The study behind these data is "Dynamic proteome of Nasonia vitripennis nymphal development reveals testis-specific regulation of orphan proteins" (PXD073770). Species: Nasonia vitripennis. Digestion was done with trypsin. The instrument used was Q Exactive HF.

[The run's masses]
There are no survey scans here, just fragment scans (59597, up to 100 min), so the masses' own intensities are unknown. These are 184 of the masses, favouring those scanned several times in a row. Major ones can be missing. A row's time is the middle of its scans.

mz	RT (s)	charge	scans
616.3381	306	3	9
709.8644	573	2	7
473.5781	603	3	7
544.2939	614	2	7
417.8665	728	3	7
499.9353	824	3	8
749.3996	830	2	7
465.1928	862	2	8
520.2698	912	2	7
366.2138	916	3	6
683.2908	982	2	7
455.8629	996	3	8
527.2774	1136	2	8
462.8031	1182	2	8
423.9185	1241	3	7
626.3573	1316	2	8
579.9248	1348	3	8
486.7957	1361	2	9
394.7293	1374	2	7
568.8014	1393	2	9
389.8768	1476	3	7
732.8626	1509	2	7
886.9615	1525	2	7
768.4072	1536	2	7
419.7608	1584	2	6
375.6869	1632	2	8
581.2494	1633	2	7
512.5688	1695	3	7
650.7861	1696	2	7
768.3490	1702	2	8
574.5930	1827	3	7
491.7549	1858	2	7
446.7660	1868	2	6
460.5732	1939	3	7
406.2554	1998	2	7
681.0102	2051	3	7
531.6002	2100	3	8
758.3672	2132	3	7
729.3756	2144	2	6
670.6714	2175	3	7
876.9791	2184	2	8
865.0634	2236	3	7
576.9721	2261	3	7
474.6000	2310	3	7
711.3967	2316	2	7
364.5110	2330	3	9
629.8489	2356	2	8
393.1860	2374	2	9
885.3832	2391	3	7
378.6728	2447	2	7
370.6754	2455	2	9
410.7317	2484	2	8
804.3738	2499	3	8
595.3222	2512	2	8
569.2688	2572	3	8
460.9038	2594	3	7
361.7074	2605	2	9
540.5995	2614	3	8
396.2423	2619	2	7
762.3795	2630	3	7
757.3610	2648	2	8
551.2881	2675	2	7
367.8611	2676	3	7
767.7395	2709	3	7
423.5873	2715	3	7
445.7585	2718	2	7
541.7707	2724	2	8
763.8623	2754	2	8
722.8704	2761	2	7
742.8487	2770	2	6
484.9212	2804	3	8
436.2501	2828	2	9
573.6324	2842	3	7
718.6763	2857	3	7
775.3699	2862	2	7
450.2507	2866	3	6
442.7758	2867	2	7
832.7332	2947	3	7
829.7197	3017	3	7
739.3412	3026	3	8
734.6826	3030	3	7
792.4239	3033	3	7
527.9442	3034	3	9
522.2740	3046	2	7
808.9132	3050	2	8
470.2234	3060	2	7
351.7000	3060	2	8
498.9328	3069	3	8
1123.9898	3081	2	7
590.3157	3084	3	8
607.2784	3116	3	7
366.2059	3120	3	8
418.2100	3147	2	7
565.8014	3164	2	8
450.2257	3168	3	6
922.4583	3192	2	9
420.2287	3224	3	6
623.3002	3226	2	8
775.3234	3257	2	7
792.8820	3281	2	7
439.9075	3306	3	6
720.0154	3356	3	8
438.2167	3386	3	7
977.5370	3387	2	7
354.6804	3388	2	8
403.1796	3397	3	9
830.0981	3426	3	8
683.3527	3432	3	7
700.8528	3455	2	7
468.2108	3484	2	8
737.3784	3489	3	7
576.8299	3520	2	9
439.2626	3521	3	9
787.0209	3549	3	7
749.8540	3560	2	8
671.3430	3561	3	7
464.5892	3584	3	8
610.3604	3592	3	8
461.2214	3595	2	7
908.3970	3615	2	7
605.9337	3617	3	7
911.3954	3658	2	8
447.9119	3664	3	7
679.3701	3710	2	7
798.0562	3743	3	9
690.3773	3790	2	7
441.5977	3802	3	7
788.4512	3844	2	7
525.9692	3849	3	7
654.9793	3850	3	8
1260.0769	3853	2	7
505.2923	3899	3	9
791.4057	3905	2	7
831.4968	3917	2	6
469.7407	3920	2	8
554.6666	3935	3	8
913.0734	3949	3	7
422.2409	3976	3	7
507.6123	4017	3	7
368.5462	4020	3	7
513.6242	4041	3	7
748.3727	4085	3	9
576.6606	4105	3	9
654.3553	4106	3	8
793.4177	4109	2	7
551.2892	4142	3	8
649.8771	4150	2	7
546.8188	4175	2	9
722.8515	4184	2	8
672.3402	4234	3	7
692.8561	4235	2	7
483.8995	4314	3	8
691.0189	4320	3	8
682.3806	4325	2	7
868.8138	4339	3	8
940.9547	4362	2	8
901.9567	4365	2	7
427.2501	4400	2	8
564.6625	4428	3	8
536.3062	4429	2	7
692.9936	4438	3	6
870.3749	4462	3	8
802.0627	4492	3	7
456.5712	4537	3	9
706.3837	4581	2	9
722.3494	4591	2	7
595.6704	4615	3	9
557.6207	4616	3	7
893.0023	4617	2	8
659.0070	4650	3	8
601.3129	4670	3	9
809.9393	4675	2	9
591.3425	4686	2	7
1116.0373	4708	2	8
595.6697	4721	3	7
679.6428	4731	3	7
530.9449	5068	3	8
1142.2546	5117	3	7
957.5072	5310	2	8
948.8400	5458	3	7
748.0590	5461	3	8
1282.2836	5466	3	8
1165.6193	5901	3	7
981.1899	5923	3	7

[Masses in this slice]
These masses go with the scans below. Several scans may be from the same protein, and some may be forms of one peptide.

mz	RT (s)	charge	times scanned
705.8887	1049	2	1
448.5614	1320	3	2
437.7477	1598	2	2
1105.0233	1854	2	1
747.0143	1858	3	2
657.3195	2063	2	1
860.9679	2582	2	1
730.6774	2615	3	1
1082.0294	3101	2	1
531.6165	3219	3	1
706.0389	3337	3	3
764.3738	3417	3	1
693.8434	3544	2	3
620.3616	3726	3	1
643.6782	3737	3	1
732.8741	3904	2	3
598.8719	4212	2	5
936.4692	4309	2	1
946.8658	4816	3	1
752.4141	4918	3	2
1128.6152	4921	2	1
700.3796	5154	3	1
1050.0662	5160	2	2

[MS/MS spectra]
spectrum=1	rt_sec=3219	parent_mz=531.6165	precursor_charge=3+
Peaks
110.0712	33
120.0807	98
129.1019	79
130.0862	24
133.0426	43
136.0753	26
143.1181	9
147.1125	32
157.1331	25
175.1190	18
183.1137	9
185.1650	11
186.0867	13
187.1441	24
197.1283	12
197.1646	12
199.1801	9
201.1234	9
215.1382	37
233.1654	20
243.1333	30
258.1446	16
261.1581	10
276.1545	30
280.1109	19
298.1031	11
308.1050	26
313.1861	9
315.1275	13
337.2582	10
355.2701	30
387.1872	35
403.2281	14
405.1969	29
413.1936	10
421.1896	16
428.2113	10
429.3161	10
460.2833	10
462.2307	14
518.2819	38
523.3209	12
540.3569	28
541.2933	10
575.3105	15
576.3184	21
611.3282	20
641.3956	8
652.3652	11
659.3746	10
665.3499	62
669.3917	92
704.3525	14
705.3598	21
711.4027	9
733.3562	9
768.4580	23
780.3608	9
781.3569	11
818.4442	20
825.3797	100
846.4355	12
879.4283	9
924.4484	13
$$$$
Suggested sequence: KLIGQEVC(cam)FIEEK
Probability correct: 0.99
Marked peaks: [(120.0807, "immonium F"), (129.1019, "y1-18"), (130.0862, "y1-17"), (133.0426, "immonium C(cam)"), (147.1125, "y1"), (186.0867, "internal GQ"), (215.1382, "internal IE-28"), (233.1654, "internal FI-28"), (243.1333, "internal IE"), (258.1446, "y2-18"), (261.1581, "internal FI"), (276.1545, "y2"), (280.1109, "internal C(cam)F-28"), (308.1050, "internal C(cam)F"), (315.1275, "internal GQE"), (337.2582, "b3-18"), (355.2701, "b3"), (387.1872, "y3-18"), (405.1969, "y3"), (413.1936, "y6^2+"), (421.1896, "internal C(cam)FI"), (428.2113, "internal IGQE"), (518.2819, "y4"), (523.3209, "b5-17"), (641.3956, "a6"), (652.3652, "b6-17"), (665.3499, "y5"), (669.3917, "b6"), (768.4580, "b7"), (825.3797, "y6"), (924.4484, "y7")]

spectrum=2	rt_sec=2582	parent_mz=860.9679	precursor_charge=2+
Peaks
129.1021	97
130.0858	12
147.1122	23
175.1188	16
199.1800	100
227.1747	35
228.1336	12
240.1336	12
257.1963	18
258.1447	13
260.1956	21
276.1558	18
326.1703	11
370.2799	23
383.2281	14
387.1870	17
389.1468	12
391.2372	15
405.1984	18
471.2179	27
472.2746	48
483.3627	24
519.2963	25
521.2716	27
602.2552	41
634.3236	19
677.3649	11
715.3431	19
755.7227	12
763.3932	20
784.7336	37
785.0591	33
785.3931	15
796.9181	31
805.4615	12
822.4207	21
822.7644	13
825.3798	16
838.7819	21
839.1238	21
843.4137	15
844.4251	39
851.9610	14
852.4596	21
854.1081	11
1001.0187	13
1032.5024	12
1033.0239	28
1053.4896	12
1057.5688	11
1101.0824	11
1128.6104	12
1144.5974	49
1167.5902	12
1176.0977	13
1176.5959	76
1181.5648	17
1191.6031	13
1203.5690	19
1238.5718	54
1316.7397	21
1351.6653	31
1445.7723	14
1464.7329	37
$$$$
Relative to scan 1, the neutral mass is about 128.09 Da heavier. The peaks in common include scan 1's y1, y2, y3 and y6. Moved by the same mass: scan 1's b3 to 483.3627 (b4 here).
Suggested sequence: KKLIGQEVC(cam)FIEEK
Probability correct: 0.99
Marked peaks: [(129.1021, "y1-18"), (130.0858, "y1-17"), (147.1122, "y1"), (257.1963, "b2"), (258.1447, "y2-18"), (276.1558, "y2"), (370.2799, "b3"), (387.1870, "y3-18"), (389.1468, "internal EVC(cam)"), (405.1984, "y3"), (483.3627, "b4"), (796.9181, "y13^2+"), (825.3798, "y6"), (851.9610, "parent-18^2+"), (852.4596, "parent-17^2+"), (1053.4896, "y8"), (1181.5648, "y9"), (1238.5718, "y10"), (1316.7397, "b11"), (1351.6653, "y11"), (1445.7723, "b12"), (1464.7329, "y12")]

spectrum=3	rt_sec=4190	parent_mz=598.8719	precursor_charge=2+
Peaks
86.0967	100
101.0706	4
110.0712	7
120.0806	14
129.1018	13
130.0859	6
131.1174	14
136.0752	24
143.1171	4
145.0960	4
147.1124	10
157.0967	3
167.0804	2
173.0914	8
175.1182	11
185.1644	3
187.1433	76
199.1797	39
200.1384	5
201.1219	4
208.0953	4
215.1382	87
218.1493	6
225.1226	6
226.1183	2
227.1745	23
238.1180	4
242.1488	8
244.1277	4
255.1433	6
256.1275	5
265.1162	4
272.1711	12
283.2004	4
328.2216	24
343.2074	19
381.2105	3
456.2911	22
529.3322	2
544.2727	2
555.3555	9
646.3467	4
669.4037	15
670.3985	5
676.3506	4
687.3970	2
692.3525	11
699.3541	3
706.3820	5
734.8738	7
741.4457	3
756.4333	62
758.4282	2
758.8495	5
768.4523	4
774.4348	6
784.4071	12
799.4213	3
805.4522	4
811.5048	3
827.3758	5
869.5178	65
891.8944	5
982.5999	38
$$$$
Suggested sequence: TLILSNVIAPR
Probability correct: 0.99
Marked peaks: [(86.0967, "immonium L/I"), (175.1182, "y1"), (187.1433, "a2"), (199.1797, "internal LI-28"), (201.1219, "internal LS"), (215.1382, "b2"), (227.1745, "internal LI"), (255.1433, "y2-17"), (272.1711, "y2"), (328.2216, "b3"), (343.2074, "y3"), (456.2911, "y4"), (555.3555, "y5"), (669.4037, "y6"), (741.4457, "b7"), (756.4333, "y7"), (869.5178, "y8"), (982.5999, "y9")]

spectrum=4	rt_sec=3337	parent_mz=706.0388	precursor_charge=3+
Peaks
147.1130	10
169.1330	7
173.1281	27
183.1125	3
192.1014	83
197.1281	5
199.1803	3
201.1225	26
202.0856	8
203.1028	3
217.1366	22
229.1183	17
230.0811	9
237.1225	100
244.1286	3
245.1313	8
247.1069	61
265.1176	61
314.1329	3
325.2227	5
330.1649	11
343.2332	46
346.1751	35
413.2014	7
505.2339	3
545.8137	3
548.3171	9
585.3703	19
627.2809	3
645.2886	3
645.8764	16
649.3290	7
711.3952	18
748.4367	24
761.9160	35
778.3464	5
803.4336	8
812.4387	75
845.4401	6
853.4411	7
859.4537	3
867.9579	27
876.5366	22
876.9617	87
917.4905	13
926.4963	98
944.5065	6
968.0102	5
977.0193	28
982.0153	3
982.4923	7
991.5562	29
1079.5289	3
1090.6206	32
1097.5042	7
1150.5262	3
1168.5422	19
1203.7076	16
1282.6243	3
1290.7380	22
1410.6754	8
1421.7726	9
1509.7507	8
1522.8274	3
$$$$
Suggested sequence: YTVETTMSLVDKYGGKPVK
Probability correct: 0.99
Marked peaks: [(147.1130, "y1"), (169.1330, "internal PV-28"), (173.1281, "internal TV-28"), (183.1125, "internal TV-18"), (197.1281, "internal PV"), (201.1225, "internal TV"), (203.1028, "internal TT"), (229.1183, "internal VE"), (237.1225, "a2"), (244.1286, "internal DK"), (247.1069, "b2-18"), (265.1176, "b2"), (325.2227, "y3-18"), (330.1649, "internal TVE"), (343.2332, "y3"), (346.1751, "b3-18"), (545.8137, "y10^2+"), (585.3703, "y6"), (645.8764, "y12^2+"), (711.3952, "y13^2+"), (748.4367, "y7"), (761.9160, "y14^2+"), (803.4336, "y15-18^2+"), (812.4387, "y15^2+"), (867.9579, "y16-18^2+"), (876.5366, "y8"), (876.9617, "y16^2+"), (917.4905, "y17-18^2+"), (926.4963, "y17^2+"), (968.0102, "y18-18^2+"), (977.0193, "y18^2+"), (991.5562, "y9"), (1090.6206, "y10"), (1203.7076, "y11"), (1290.7380, "y12"), (1421.7726, "y13"), (1522.8274, "y14")]

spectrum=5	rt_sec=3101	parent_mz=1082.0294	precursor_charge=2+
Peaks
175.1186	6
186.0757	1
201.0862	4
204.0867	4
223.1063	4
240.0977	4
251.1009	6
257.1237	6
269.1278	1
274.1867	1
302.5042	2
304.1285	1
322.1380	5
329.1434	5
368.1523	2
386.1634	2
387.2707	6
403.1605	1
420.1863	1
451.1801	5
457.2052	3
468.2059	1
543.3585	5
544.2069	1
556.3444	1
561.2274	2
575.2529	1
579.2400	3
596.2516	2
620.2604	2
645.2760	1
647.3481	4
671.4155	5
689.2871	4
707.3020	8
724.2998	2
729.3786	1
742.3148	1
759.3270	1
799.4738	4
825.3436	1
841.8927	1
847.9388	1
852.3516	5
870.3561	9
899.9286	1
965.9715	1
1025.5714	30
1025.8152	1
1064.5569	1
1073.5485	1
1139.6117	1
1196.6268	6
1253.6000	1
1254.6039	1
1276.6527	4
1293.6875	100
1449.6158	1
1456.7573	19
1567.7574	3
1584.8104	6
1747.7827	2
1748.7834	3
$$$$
Suggested sequence: SYAEQQYPGNPEQQGVLVR
Probability correct: 0.99
Marked peaks: [(175.1186, "y1"), (201.0862, "internal AE"), (223.1063, "a2"), (251.1009, "b2"), (257.1237, "internal QQ"), (274.1867, "y2"), (304.1285, "b3-18"), (322.1380, "b3"), (329.1434, "internal AEQ"), (368.1523, "internal EQQ-18"), (386.1634, "internal EQQ"), (387.2707, "y3"), (420.1863, "internal QQY"), (451.1801, "b4"), (457.2052, "internal AEQQ"), (543.3585, "y5"), (561.2274, "b5-18"), (579.2400, "b5"), (647.3481, "y12^2+"), (671.4155, "y6"), (689.2871, "b6-18"), (707.3020, "b6"), (799.4738, "y7"), (847.9388, "y15-18^2+"), (852.3516, "b7-18"), (870.3561, "b7"), (1025.5714, "y9"), (1139.6117, "y10"), (1196.6268, "y11"), (1276.6527, "y12-17"), (1293.6875, "y12"), (1456.7573, "y13"), (1584.8104, "y14")]

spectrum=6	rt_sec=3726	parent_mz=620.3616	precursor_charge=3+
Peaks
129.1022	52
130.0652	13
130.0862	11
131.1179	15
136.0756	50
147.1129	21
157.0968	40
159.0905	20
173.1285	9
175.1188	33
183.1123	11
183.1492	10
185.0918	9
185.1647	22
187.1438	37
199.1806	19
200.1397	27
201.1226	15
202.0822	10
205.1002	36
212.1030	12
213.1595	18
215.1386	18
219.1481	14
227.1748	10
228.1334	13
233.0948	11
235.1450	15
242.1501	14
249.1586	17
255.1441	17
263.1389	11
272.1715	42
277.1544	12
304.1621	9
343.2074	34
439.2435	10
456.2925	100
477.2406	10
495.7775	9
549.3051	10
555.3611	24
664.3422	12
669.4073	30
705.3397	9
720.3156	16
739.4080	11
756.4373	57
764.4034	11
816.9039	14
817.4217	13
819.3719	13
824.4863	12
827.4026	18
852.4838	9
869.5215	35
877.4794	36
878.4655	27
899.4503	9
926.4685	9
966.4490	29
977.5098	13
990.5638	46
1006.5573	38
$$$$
Compared with scan 3, this peptide measures about 662.33 Da heavier. The peaks in common include scan 3's y1, y2, y3, y4, y5, y6, y7 and y8. Moved by the same mass: that scan's b2 to 877.4794 (b9 here), b3 to 990.5638 (b10 here).
Suggested sequence: GGPPPEKTLILSNVIAPR
Probability correct: 0.99
Marked peaks: [(175.1188, "y1"), (212.1030, "b3"), (255.1441, "y2-17"), (272.1715, "y2"), (343.2074, "y3"), (439.2435, "b9^2+"), (456.2925, "y4"), (549.3051, "internal PPPEK"), (555.3611, "y5"), (669.4073, "y6"), (739.4080, "y7-17"), (756.4373, "y7"), (764.4034, "b8"), (824.4863, "y15^2+"), (852.4838, "y8-17"), (869.5215, "y8"), (877.4794, "b9"), (990.5638, "b10")]

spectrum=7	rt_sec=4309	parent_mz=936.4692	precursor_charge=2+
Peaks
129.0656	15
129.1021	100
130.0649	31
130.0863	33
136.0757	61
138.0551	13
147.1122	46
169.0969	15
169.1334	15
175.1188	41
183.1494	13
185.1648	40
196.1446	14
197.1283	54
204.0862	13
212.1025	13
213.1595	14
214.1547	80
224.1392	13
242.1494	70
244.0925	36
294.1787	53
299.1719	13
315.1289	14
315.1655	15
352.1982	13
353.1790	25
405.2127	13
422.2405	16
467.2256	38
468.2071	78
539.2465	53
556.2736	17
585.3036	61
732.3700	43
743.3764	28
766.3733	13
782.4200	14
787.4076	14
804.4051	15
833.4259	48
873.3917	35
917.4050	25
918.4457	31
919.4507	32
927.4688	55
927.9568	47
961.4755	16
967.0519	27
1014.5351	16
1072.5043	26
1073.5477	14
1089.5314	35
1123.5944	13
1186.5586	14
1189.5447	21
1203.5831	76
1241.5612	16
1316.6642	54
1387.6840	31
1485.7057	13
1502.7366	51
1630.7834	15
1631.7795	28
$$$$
Suggested sequence: QIQDALNQQTFYQFK
Probability correct: 0.99
Marked peaks: [(129.1021, "y1-18"), (130.0863, "y1-17"), (136.0757, "immonium Y"), (147.1122, "y1"), (214.1547, "a2"), (224.1392, "b2-18"), (242.1494, "b2"), (244.0925, "internal QD"), (294.1787, "y2"), (299.1719, "internal ALN"), (315.1289, "internal QDA"), (352.1982, "b3-18"), (353.1790, "b3-17"), (405.2127, "y3-17"), (422.2405, "y3"), (467.2256, "b4-18"), (468.2071, "b4-17"), (539.2465, "b5-17"), (556.2736, "b5"), (585.3036, "y4"), (732.3700, "y5"), (766.3733, "b7-17"), (833.4259, "y6"), (927.4688, "parent-18^2+"), (927.9568, "parent-17^2+"), (961.4755, "y7"), (1072.5043, "y8-17"), (1089.5314, "y8"), (1186.5586, "y9-17"), (1203.5831, "y9"), (1316.6642, "y10"), (1387.6840, "y11"), (1485.7057, "y12-17"), (1502.7366, "y12"), (1630.7834, "y13"), (1631.7795, "y13 M+1")]

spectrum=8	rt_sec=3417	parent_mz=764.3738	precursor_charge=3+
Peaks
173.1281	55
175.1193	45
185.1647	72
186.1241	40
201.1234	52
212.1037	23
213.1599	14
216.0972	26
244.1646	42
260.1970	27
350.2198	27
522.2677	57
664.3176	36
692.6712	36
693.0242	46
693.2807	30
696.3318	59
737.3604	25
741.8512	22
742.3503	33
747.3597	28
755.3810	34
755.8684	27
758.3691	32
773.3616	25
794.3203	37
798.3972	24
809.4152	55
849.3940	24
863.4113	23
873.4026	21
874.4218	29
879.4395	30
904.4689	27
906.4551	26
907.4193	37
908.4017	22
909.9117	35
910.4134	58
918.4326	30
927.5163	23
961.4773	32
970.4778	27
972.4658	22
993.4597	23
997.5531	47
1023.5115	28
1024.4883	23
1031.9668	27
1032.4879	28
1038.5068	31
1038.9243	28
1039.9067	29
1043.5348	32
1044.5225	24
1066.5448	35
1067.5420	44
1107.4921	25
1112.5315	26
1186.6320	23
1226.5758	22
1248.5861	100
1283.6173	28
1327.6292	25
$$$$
Suggested sequence: LSSAGDRADVFEPHLSGFETR
Probability correct: 0.90
Marked peaks: [(173.1281, "a2"), (175.1193, "y1"), (201.1234, "b2"), (216.0972, "internal SAG"), (522.2677, "y9^2+"), (664.3176, "b13-18^2+"), (696.3318, "y6"), (741.8512, "b14^2+"), (742.3503, "b14^2+ M+1"), (798.3972, "b15^2+"), (809.4152, "y7"), (873.4026, "b9"), (972.4658, "b10"), (1043.5348, "y9"), (1248.5861, "b12"), (1327.6292, "b13-18")]

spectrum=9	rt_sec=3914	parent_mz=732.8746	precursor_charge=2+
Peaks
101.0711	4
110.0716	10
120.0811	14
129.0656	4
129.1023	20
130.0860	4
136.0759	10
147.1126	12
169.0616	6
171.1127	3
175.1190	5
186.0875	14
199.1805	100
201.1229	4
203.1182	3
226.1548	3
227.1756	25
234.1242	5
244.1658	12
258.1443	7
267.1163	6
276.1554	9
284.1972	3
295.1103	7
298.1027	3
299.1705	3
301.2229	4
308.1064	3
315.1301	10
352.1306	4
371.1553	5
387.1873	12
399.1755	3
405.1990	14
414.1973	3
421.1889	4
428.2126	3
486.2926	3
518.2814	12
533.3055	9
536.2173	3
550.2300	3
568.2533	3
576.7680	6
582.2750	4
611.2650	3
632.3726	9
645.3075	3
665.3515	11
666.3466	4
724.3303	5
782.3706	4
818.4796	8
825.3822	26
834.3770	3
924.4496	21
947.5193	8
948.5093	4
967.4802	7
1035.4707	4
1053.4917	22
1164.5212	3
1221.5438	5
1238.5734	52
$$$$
Compared with scan 1, the neutral mass is about 128.09 Da lighter. Shared peaks include scan 1's y1, y2, y3, y4, y5, y6 and y7. Moved by the same mass: that scan's b3 to 227.1756 (b2 here).
Suggested sequence: LIGQEVC(cam)FIEEK
Probability correct: 0.99
Marked peaks: [(101.0711, "immonium Q"), (120.0811, "immonium F"), (129.1023, "y1-18"), (130.0860, "y1-17"), (147.1126, "y1"), (171.1127, "internal IG"), (186.0875, "internal GQ"), (199.1805, "a2"), (227.1756, "b2"), (258.1443, "y2-18"), (276.1554, "y2"), (284.1972, "b3"), (299.1705, "internal IGQ"), (308.1064, "internal C(cam)F"), (315.1301, "internal GQE"), (387.1873, "y3-18"), (405.1990, "y3"), (414.1973, "internal GQEV"), (421.1889, "internal C(cam)FI"), (428.2126, "internal IGQE"), (518.2814, "y4"), (536.2173, "internal EVC(cam)F"), (550.2300, "internal C(cam)FIE"), (582.2750, "y9-18^2+"), (665.3515, "y5"), (825.3822, "y6"), (924.4496, "y7"), (1053.4917, "y8"), (1164.5212, "y9-17"), (1221.5438, "y10-17"), (1238.5734, "y10")]

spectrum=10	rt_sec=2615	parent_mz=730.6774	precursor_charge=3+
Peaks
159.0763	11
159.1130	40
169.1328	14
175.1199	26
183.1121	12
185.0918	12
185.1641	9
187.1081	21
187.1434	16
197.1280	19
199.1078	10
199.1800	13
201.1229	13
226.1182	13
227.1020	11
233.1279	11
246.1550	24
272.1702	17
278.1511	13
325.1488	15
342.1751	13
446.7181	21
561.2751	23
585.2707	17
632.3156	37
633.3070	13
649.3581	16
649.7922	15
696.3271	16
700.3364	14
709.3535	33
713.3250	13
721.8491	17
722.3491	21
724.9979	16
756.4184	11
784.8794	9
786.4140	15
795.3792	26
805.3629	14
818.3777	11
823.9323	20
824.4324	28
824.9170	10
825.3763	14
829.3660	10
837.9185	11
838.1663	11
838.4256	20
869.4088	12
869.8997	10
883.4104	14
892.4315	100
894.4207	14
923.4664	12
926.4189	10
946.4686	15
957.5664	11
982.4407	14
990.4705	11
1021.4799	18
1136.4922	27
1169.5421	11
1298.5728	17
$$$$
Suggested sequence: (pyro)-QVNQKDETKDEPYAWEAR
Probability correct: 0.99
Marked peaks: [(175.1199, "y1"), (183.1121, "a2"), (199.1078, "internal EP-28"), (227.1020, "internal EP"), (246.1550, "y2"), (325.1488, "b3"), (342.1751, "internal VNQ"), (446.7181, "y7^2+"), (561.2751, "y4"), (585.2707, "b10^2+"), (632.3156, "y5"), (649.7922, "b11^2+"), (696.3271, "b6"), (724.9979, "parent-17^3+"), (795.3792, "y6"), (805.3629, "y13^2+"), (825.3763, "b7"), (869.4088, "y14^2+"), (892.4315, "y7"), (926.4189, "b8"), (990.4705, "y16^2+"), (1021.4799, "y8"), (1136.4922, "y9"), (1169.5421, "b10"), (1298.5728, "b11")]

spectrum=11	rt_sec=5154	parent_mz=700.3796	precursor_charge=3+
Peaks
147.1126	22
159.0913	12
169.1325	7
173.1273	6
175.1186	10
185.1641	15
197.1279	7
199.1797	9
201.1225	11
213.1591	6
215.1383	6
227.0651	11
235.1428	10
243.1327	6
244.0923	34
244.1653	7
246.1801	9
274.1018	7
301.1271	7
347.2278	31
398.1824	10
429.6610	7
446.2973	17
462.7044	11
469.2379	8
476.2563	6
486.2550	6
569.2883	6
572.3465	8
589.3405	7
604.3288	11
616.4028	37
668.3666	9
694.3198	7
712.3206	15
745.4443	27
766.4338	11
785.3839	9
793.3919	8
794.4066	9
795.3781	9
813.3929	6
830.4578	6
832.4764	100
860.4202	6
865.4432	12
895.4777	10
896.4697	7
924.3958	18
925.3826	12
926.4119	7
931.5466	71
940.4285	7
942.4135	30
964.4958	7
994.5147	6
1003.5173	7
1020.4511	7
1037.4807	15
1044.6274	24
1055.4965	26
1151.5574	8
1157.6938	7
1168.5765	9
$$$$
Suggested sequence: DQTGPNVTELLVSEGLVTVK
Probability correct: 0.99
Marked peaks: [(147.1126, "y1"), (173.1273, "internal VT-28"), (185.1641, "internal LV-28"), (201.1225, "internal VT"), (213.1591, "internal LV"), (215.1383, "y4-17^2+"), (227.0651, "b2-17"), (243.1327, "internal EL"), (244.0923, "b2"), (246.1801, "y2"), (274.1018, "internal SEG"), (347.2278, "y3"), (446.2973, "y4"), (616.4028, "y6"), (694.3198, "b7-18"), (712.3206, "b7"), (745.4443, "y7"), (832.4764, "y8"), (924.3958, "b9-18"), (925.3826, "b9-17"), (931.5466, "y9"), (942.4135, "b9"), (1037.4807, "b10-18"), (1044.6274, "y10"), (1055.4965, "b10"), (1151.5574, "b11-17"), (1168.5765, "b11")]

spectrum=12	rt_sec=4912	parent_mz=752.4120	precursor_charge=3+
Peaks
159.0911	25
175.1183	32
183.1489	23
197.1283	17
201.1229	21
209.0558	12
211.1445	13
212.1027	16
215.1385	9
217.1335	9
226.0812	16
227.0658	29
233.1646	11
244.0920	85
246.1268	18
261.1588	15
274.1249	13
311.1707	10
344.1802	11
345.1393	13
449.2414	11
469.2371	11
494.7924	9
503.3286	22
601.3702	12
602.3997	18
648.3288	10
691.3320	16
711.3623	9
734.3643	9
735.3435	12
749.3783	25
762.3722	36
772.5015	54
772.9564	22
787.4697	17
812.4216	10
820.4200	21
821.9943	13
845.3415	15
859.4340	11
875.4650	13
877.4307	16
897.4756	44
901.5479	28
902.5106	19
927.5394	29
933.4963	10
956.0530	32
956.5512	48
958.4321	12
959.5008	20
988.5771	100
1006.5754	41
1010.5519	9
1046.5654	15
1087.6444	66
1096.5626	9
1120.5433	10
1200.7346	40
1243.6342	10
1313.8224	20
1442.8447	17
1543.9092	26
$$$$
Compared with scan 11, the neutral mass is about 156.10 Da heavier. The peaks in common include scan 11's b2. Moved by the same mass: scan 11's y3 to 503.3286 (y4 here), y4 to 602.3997 (y5 here), y6 to 772.5015 (y7 here), y7 to 901.5479 (y8 here), y8 to 988.5771 (y9 here).
Suggested sequence: DQTGPNVTELLVSEGLVTVKR
Probability correct: 0.99
Marked peaks: [(175.1183, "y1"), (201.1229, "internal VT"), (212.1027, "internal PN"), (226.0812, "b2-18"), (227.0658, "b2-17"), (244.0920, "b2"), (311.1707, "internal PNV"), (344.1802, "internal TEL"), (345.1393, "b3"), (494.7924, "y9^2+"), (503.3286, "y4"), (602.3997, "y5"), (772.5015, "y7"), (821.9943, "y15^2+"), (901.5479, "y8"), (927.5394, "y17^2+"), (956.0530, "y18^2+"), (956.5512, "y18^2+ M+1"), (988.5771, "y9"), (1006.5754, "y19^2+"), (1087.6444, "y10"), (1200.7346, "y11"), (1313.8224, "y12"), (1442.8447, "y13"), (1543.9092, "y14")]

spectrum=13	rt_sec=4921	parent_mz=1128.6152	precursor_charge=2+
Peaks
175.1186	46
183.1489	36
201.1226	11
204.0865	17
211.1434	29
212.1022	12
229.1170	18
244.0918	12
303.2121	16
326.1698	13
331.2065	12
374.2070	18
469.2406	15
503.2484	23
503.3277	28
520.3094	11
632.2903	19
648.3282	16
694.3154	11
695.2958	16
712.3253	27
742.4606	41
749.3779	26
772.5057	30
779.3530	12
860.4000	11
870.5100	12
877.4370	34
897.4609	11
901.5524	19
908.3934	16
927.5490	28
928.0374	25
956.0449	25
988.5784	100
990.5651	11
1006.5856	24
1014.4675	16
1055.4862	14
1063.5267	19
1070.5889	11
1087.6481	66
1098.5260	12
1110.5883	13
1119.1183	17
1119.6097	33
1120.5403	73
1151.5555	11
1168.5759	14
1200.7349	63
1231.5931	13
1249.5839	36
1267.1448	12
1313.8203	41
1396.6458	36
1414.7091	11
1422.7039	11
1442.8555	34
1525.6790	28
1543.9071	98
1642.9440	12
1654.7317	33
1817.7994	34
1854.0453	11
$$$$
Suggested sequence: DQTGPNVTELLVSEGLVTVKR via the M+1 peak
Probability correct: 0.99
Marked peaks: [(175.1186, "y1"), (201.1226, "internal VT"), (212.1022, "internal PN"), (244.0918, "b2"), (303.2121, "y2"), (503.3277, "y4"), (694.3154, "b7-18"), (695.2958, "b7-17"), (712.3253, "b7"), (772.5057, "y7"), (870.5100, "y16-17^2+"), (901.5524, "y8"), (927.5490, "y17^2+"), (956.0449, "y18^2+"), (988.5784, "y9"), (1006.5856, "y19^2+"), (1055.4862, "b10"), (1070.5889, "y20^2+"), (1087.6481, "y10"), (1119.1183, "parent-18^2+"), (1119.6097, "parent-17^2+"), (1151.5555, "b11-17"), (1168.5759, "b11"), (1200.7349, "y11"), (1313.8203, "y12"), (1442.8555, "y13"), (1543.9071, "y14"), (1642.9440, "y15"), (1854.0453, "y17")]

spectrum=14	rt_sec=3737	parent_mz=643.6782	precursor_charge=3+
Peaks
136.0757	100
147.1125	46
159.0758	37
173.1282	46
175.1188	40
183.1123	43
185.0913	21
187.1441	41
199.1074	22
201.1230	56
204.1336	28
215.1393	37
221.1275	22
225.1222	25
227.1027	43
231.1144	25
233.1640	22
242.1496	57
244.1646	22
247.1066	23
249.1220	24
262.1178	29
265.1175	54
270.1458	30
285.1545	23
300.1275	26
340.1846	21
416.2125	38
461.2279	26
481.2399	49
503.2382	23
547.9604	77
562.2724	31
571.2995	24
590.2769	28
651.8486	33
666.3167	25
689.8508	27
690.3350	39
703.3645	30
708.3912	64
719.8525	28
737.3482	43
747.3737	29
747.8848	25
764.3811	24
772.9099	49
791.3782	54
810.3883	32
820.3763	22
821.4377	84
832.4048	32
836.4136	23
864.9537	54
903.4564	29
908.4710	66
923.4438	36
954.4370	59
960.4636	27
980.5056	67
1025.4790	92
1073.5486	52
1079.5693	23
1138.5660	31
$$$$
Suggested sequence: ISSPELTKLQELEDQAK
Probability correct: 0.99
Marked peaks: [(147.1125, "y1"), (173.1282, "a2"), (183.1123, "b2-18"), (201.1230, "b2"), (270.1458, "b3-18"), (340.1846, "internal PEL"), (547.9604, "y14^3+"), (590.2769, "y5"), (651.8486, "y11^2+"), (703.3645, "y6"), (708.3912, "y12^2+"), (772.9099, "y13^2+"), (821.4377, "y14^2+"), (832.4048, "y7"), (864.9537, "y15^2+"), (908.4710, "y16^2+"), (960.4636, "y8"), (1073.5486, "y9")]

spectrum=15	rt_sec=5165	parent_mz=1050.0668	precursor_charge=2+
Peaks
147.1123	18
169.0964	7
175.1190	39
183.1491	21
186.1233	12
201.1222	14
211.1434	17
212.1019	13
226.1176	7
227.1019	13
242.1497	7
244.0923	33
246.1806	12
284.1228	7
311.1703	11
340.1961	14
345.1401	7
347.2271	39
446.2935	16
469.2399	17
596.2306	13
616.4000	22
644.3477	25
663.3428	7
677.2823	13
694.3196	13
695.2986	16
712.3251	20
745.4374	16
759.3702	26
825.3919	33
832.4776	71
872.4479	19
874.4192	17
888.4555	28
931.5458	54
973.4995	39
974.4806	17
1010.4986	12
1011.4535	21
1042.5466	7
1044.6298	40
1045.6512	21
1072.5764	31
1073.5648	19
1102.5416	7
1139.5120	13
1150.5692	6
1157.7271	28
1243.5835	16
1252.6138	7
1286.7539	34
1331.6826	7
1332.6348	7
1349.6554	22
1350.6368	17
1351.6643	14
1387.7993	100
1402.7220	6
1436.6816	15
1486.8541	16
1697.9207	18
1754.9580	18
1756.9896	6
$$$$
The same neutral mass as scan 11, in a different charge state and at about the same time. Shared peaks include that scan's y2, y3, y4, y6, y7, y8, y9 and y10.
Suggested sequence: DQTGPNVTELLVSEGLVTVK
Probability correct: 0.99
Marked peaks: [(147.1123, "y1"), (201.1222, "internal VT"), (212.1019, "internal PN"), (244.0923, "b2"), (246.1806, "y2"), (311.1703, "internal PNV"), (345.1401, "b3"), (347.2271, "y3"), (446.2935, "y4"), (596.2306, "b6-17"), (616.4000, "y6"), (694.3196, "b7-18"), (695.2986, "b7-17"), (712.3251, "b7"), (745.4374, "y7"), (832.4776, "y8"), (931.5458, "y9"), (1044.6298, "y10"), (1150.5692, "b11-18"), (1157.7271, "y11"), (1286.7539, "y12"), (1387.7993, "y13"), (1486.8541, "y14"), (1754.9580, "y17")]

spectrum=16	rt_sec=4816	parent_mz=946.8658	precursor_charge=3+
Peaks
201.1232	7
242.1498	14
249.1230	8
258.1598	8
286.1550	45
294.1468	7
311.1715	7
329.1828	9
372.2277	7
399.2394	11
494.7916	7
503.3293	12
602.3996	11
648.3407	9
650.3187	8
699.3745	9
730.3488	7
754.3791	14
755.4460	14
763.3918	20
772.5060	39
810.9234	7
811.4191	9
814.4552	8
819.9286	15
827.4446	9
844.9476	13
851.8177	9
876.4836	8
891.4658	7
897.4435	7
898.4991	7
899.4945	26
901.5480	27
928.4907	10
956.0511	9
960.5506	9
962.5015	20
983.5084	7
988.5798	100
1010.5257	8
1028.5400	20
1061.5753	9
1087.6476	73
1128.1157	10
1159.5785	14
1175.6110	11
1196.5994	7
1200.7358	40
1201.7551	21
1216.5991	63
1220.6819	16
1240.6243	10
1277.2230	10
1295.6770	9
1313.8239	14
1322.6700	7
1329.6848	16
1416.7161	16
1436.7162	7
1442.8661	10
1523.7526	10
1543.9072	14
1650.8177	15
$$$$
Against scan 12, the neutral mass is about 583.36 Da heavier. Shared peaks include scan 12's y9, y9^2+, y10, y11, y12, y13, y14 and y18^2+. Moved by the same mass: scan 12's b2 to 827.4446 (b7 here), b3 to 928.4907 (b8 here).
Suggested sequence: VWLGKDQTGPNVTELLVSEGLVTVKR
Probability correct: 0.99
Marked peaks: [(258.1598, "a2"), (286.1550, "b2"), (311.1715, "internal PNV"), (399.2394, "b3"), (494.7916, "y9^2+"), (503.3293, "y4"), (602.3996, "y5"), (648.3407, "b12^2+"), (699.3745, "b6"), (754.3791, "b14-18^2+"), (763.3918, "b14^2+"), (772.5060, "y7"), (810.9234, "b15-18^2+"), (811.4191, "b15-17^2+"), (819.9286, "b15^2+"), (827.4446, "b7"), (851.8177, "y24^3+"), (901.5480, "y8"), (928.4907, "b8"), (956.0511, "y18^2+"), (988.5798, "y9"), (1087.6476, "y10"), (1128.1157, "y21^2+"), (1196.5994, "b11"), (1200.7358, "y11"), (1220.6819, "y23^2+"), (1277.2230, "y24^2+"), (1295.6770, "b12"), (1313.8239, "y12"), (1442.8661, "y13"), (1543.9072, "y14")]
Probably mixed in: SIGLSNFNVAQIENIM(ox)K, 2+, precursor 947.49. Ions: b2 201.1232, y2 294.1468, y5 650.3187, y7 891.4658, y8 962.5015, y10 1175.6110, y12 1436.7162, y13 1523.7526

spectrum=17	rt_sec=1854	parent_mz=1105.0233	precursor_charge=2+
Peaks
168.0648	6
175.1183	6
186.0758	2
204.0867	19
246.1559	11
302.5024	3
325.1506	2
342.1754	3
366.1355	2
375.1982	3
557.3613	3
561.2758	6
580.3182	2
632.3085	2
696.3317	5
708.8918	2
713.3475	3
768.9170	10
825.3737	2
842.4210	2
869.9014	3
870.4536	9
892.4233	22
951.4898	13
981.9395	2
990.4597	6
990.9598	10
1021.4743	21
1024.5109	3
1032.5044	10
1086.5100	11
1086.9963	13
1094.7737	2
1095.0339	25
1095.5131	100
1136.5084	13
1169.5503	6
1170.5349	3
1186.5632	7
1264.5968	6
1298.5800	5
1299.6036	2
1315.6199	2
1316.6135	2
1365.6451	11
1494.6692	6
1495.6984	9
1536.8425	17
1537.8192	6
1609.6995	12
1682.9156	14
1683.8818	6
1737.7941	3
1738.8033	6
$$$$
Suggested sequence: QVNQKDETKDEPYAWEAR via the M+2 peak
Probability correct: 0.99
Marked peaks: [(175.1183, "y1"), (246.1559, "y2"), (325.1506, "b3-17"), (342.1754, "b3"), (375.1982, "y3"), (561.2758, "y4"), (580.3182, "b5-18"), (632.3085, "y5"), (696.3317, "b6-17"), (713.3475, "b6"), (825.3737, "b7-17"), (892.4233, "y7"), (981.9395, "y16-17^2+"), (990.4597, "y16^2+"), (990.9598, "y16^2+ M+1"), (1021.4743, "y8"), (1095.0339, "parent-18^2+"), (1095.5131, "parent-17^2+"), (1136.5084, "y9"), (1169.5503, "b10-17"), (1186.5632, "b10"), (1264.5968, "y10"), (1298.5800, "b11-17"), (1315.6199, "b11"), (1316.6135, "b11 M+1"), (1365.6451, "y11"), (1494.6692, "y12"), (1609.6995, "y13"), (1737.7941, "y14"), (1738.8033, "y14 M+1")]

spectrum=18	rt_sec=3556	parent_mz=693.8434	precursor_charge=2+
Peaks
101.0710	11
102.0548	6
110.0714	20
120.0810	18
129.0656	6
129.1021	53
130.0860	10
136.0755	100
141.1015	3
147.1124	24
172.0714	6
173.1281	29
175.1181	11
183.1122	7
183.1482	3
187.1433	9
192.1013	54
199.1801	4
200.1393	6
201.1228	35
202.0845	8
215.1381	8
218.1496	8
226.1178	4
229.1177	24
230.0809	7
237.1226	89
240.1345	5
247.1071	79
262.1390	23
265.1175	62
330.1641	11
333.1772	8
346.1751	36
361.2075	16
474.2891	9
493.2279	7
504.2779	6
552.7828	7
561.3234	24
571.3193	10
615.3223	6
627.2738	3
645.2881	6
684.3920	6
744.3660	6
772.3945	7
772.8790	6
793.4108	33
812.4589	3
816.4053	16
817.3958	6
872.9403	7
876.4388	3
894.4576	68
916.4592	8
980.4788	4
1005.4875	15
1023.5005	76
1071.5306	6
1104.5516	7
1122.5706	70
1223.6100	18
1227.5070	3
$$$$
Relative to scan 4, the neutral mass is about 729.42 Da lighter. Recurring here: scan 4's b2 and y1. Shifted by that mass: that scan's y9 to 262.1390 (y2 here), y10 to 361.2075 (y3 here), y11 to 474.2891 (y4 here), y12 to 561.3234 (y5 here), y14 to 793.4108 (y7 here).
Suggested sequence: YTVETTMSLVDK
Probability correct: 0.99
Marked peaks: [(102.0548, "immonium E"), (129.1021, "y1-18"), (130.0860, "y1-17"), (136.0755, "immonium Y"), (147.1124, "y1"), (173.1281, "internal TV-28"), (183.1122, "internal TV-18"), (201.1228, "internal TV"), (229.1177, "internal VE"), (237.1226, "a2"), (247.1071, "b2-18"), (262.1390, "y2"), (265.1175, "b2"), (330.1641, "internal TVE"), (346.1751, "b3-18"), (361.2075, "y3"), (474.2891, "y4"), (493.2279, "b4"), (552.7828, "y10-18^2+"), (561.3234, "y5"), (793.4108, "y7"), (876.4388, "y8-18"), (894.4576, "y8"), (1005.4875, "y9-18"), (1023.5005, "y9"), (1104.5516, "y10-18"), (1122.5706, "y10"), (1223.6100, "y11")]

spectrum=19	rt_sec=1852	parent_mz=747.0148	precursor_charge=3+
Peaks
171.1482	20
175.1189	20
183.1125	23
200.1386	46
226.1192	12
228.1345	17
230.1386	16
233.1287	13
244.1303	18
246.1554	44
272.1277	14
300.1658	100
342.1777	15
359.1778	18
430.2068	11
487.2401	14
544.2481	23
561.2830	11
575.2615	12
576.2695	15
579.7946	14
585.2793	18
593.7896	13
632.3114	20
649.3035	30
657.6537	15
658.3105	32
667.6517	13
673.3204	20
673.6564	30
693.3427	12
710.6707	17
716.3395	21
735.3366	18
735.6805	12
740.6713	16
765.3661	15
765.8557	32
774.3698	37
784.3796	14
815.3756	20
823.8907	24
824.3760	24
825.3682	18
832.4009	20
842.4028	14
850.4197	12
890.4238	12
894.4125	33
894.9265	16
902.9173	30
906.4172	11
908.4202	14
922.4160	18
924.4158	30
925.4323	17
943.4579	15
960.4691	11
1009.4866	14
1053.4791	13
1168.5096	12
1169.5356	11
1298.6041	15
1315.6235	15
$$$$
Suggested sequence: no peptide assigned

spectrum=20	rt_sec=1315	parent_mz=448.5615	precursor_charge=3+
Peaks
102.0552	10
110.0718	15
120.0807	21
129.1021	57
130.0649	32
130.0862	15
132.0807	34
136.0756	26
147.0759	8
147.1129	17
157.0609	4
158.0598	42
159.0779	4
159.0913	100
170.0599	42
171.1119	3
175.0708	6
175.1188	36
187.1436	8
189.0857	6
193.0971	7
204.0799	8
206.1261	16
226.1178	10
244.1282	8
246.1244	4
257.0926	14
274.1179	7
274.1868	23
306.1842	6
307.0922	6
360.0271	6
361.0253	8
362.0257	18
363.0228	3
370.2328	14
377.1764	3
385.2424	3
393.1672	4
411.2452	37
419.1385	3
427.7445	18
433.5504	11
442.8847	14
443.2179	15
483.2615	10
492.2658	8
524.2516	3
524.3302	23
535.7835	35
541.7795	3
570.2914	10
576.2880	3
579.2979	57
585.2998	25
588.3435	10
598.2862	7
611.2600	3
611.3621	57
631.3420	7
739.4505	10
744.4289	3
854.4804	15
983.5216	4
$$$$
Suggested sequence: WSSEDKSLHVR
Probability correct: 0.99
Marked peaks: [(102.0552, "immonium E"), (110.0718, "immonium H"), (147.0759, "internal SS-28"), (157.0609, "internal SS-18"), (159.0913, "immonium W"), (175.0708, "internal SS"), (175.1188, "y1"), (206.1261, "y3^2+"), (244.1282, "internal DK"), (246.1244, "a2"), (274.1179, "b2"), (274.1868, "y2"), (306.1842, "y5^2+"), (370.2328, "y6^2+"), (411.2452, "y3"), (419.1385, "internal SSED"), (427.7445, "y7^2+"), (442.8847, "parent-17^3+"), (443.2179, "parent-17^3+ M+1"), (483.2615, "y8-18^2+"), (492.2658, "y8^2+"), (524.3302, "y4"), (535.7835, "y9^2+"), (570.2914, "y10-18^2+"), (579.2979, "y10^2+"), (611.3621, "y5"), (739.4505, "y6"), (854.4804, "y7"), (983.5216, "y8")]

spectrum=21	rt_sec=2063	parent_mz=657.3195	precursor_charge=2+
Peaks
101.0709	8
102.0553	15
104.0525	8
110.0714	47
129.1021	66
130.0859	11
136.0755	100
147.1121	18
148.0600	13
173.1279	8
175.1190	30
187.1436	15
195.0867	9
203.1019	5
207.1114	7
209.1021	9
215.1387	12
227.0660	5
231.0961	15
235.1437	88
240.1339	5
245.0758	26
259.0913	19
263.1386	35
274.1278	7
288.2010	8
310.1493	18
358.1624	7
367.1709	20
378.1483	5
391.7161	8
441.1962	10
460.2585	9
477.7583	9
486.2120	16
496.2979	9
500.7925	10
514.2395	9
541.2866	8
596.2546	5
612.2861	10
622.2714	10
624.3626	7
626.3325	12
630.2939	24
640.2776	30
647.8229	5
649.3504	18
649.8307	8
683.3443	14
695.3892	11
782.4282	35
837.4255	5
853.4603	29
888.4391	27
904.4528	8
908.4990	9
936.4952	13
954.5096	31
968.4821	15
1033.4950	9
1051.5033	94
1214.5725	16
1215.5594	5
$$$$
Suggested sequence: VYYTRPGVTEE
Probability correct: 0.99
Marked peaks: [(102.0553, "immonium E"), (136.0755, "immonium Y"), (148.0600, "y1"), (235.1437, "a2"), (259.0913, "y2-18"), (263.1386, "b2"), (378.1483, "y3"), (683.3443, "b5"), (837.4255, "b7"), (888.4391, "y8"), (908.4990, "a8"), (936.4952, "b8"), (1033.4950, "y9-18"), (1051.5033, "y9"), (1214.5725, "y10")]
Probably mixed in: EDITASAQHALR, 2+, precursor 656.34. Ions: y1 175.1190, b2 245.0758, y2 288.2010, b3 358.1624, y4 496.2979, y6 695.3892, y7 782.4282, y8 853.4603, y9 954.5096

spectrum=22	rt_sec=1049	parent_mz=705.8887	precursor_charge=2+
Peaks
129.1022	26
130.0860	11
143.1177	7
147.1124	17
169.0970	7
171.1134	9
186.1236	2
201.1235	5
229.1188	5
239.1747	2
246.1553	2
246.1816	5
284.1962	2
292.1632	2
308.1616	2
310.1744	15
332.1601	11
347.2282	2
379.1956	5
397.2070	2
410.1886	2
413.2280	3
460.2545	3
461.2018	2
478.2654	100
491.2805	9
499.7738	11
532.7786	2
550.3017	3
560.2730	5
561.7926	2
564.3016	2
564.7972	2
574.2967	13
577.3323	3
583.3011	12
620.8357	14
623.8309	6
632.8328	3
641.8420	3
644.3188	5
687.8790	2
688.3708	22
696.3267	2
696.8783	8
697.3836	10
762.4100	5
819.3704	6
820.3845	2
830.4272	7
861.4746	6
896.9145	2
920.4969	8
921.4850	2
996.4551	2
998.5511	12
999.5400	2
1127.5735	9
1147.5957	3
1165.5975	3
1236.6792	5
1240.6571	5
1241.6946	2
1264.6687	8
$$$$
Suggested sequence: AVIEHVRDGSTVK
Probability correct: 0.99
Marked peaks: [(129.1022, "y1-18"), (130.0860, "y1-17"), (143.1177, "a2"), (147.1124, "y1"), (171.1134, "b2"), (201.1235, "internal TV"), (246.1816, "y2"), (284.1962, "b3"), (347.2282, "y3"), (491.2805, "y5"), (499.7738, "y9^2+"), (532.7786, "b10^2+"), (550.3017, "b5"), (564.3016, "y10^2+"), (574.2967, "b11-18^2+"), (583.3011, "b11^2+"), (620.8357, "y11^2+"), (623.8309, "b12-18^2+"), (632.8328, "b12^2+"), (696.8783, "parent-18^2+"), (697.3836, "parent-17^2+"), (762.4100, "y7"), (861.4746, "y8"), (920.4969, "b8"), (998.5511, "y9"), (1127.5735, "y10"), (1147.5957, "b11-18"), (1165.5975, "b11"), (1240.6571, "y11"), (1264.6687, "b12")]

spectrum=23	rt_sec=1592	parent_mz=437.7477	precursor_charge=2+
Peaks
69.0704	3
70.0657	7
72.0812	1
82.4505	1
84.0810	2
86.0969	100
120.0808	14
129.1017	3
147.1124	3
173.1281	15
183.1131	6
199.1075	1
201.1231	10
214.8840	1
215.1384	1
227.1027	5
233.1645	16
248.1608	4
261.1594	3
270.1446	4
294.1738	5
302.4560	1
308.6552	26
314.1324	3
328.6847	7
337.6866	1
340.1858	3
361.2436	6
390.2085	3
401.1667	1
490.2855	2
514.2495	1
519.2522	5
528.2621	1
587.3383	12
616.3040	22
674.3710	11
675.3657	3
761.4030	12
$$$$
Compared with scan 14, this peptide measures about 1054.53 Da lighter. Recurring here: scan 14's b2 and y1. Moved by the same mass, divided by the ion's charge: scan 14's y14^2+ to 294.1738 (y5^2+ here), y15^2+ to 337.6866 (y6^2+ here).
Suggested sequence: ISSPELTK
Probability correct: 0.99
Marked peaks: [(70.0657, "immonium P"), (84.0810, "immonium K-17"), (86.0969, "immonium L/I"), (129.1017, "y1-18"), (147.1124, "y1"), (173.1281, "a2"), (183.1131, "b2-18"), (199.1075, "internal PE-28"), (201.1231, "b2"), (215.1384, "internal LT"), (227.1027, "internal PE"), (248.1608, "y2"), (270.1446, "b3-18"), (294.1738, "y5^2+"), (314.1324, "internal SPE"), (328.6847, "y6-18^2+"), (337.6866, "y6^2+"), (340.1858, "internal PEL"), (361.2436, "y3"), (401.1667, "internal SSPE"), (490.2855, "y4"), (514.2495, "b5"), (587.3383, "y5"), (674.3710, "y6"), (761.4030, "y7")]

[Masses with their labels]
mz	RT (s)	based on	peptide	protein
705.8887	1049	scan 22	AVIEHVRDGSTVK	Staphylococcal nuclease domain-containing protein 1 (A0A7M7H6T8)
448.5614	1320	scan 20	WSSEDKSLHVR	Staphylococcal nuclease domain-containing protein 1 (A0A7M7H6T8)
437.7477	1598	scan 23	ISSPELTK	Staphylococcal nuclease domain-containing protein 1 (A0A7M7H6T8)
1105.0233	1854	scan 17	QVNQKDETKDEPYAWEAR via the M+2 peak	Staphylococcal nuclease domain-containing protein 1 (A0A7M7H6T8)
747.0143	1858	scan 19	unassigned	-
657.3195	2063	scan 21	VYYTRPGVTEE	Golgi resident protein GCP60 (A0A7M7G640)
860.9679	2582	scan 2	KKLIGQEVC(cam)FIEEK	Staphylococcal nuclease domain-containing protein 1 (A0A7M7H6T8)
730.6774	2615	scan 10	(pyro)-QVNQKDETKDEPYAWEAR	Staphylococcal nuclease domain-containing protein 1 (A0A7M7H6T8)
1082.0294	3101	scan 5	SYAEQQYPGNPEQQGVLVR	Golgi resident protein GCP60 (A0A7M7G640)
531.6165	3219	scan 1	KLIGQEVC(cam)FIEEK	Staphylococcal nuclease domain-containing protein 1 (A0A7M7H6T8)
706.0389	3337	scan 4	YTVETTMSLVDKYGGKPVK	Staphylococcal nuclease domain-containing protein 1 (A0A7M7H6T8)
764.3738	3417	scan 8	LSSAGDRADVFEPHLSGFETR	Golgi resident protein GCP60 (A0A7M7G640)
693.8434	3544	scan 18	YTVETTMSLVDK	Staphylococcal nuclease domain-containing protein 1 (A0A7M7H6T8)
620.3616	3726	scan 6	GGPPPEKTLILSNVIAPR	Staphylococcal nuclease domain-containing protein 1 (A0A7M7H6T8)
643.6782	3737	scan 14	ISSPELTKLQELEDQAK	Staphylococcal nuclease domain-containing protein 1 (A0A7M7H6T8)
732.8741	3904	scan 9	LIGQEVC(cam)FIEEK	Staphylococcal nuclease domain-containing protein 1 (A0A7M7H6T8)
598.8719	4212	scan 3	TLILSNVIAPR	Staphylococcal nuclease domain-containing protein 1 (A0A7M7H6T8)
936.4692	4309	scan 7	QIQDALNQQTFYQFK	Golgi resident protein GCP60 (A0A7M7G640)
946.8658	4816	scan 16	VWLGKDQTGPNVTELLVSEGLVTVKR	Staphylococcal nuclease domain-containing protein 1 (A0A7M7H6T8)
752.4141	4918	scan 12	DQTGPNVTELLVSEGLVTVKR	Staphylococcal nuclease domain-containing protein 1 (A0A7M7H6T8)
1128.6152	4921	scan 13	DQTGPNVTELLVSEGLVTVKR via the M+1 peak	Staphylococcal nuclease domain-containing protein 1 (A0A7M7H6T8)
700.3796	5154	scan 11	DQTGPNVTELLVSEGLVTVK	Staphylococcal nuclease domain-containing protein 1 (A0A7M7H6T8)
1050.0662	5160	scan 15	DQTGPNVTELLVSEGLVTVK	Staphylococcal nuclease domain-containing protein 1 (A0A7M7H6T8)

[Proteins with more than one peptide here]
- Scans 1, 2, 3, 4, 6, 9, 10, 11, 12, 13, 14, 15, 16, 17, 18, 20, 22 and 23: 15 peptides of Staphylococcal nuclease domain-containing protein 1 (A0A7M7H6T8). These scans cover residues 45-62, 67-84, 89-102, 113-138, 142-158, 165-175 and 179-210 of its 905 residues.
- Scans 5, 7, 8 and 21: 4 peptides of Golgi resident protein GCP60 (100121026, A0A7M7G640). These scans cover residues 31-51, 194-227 and 461-471 of its 471 residues.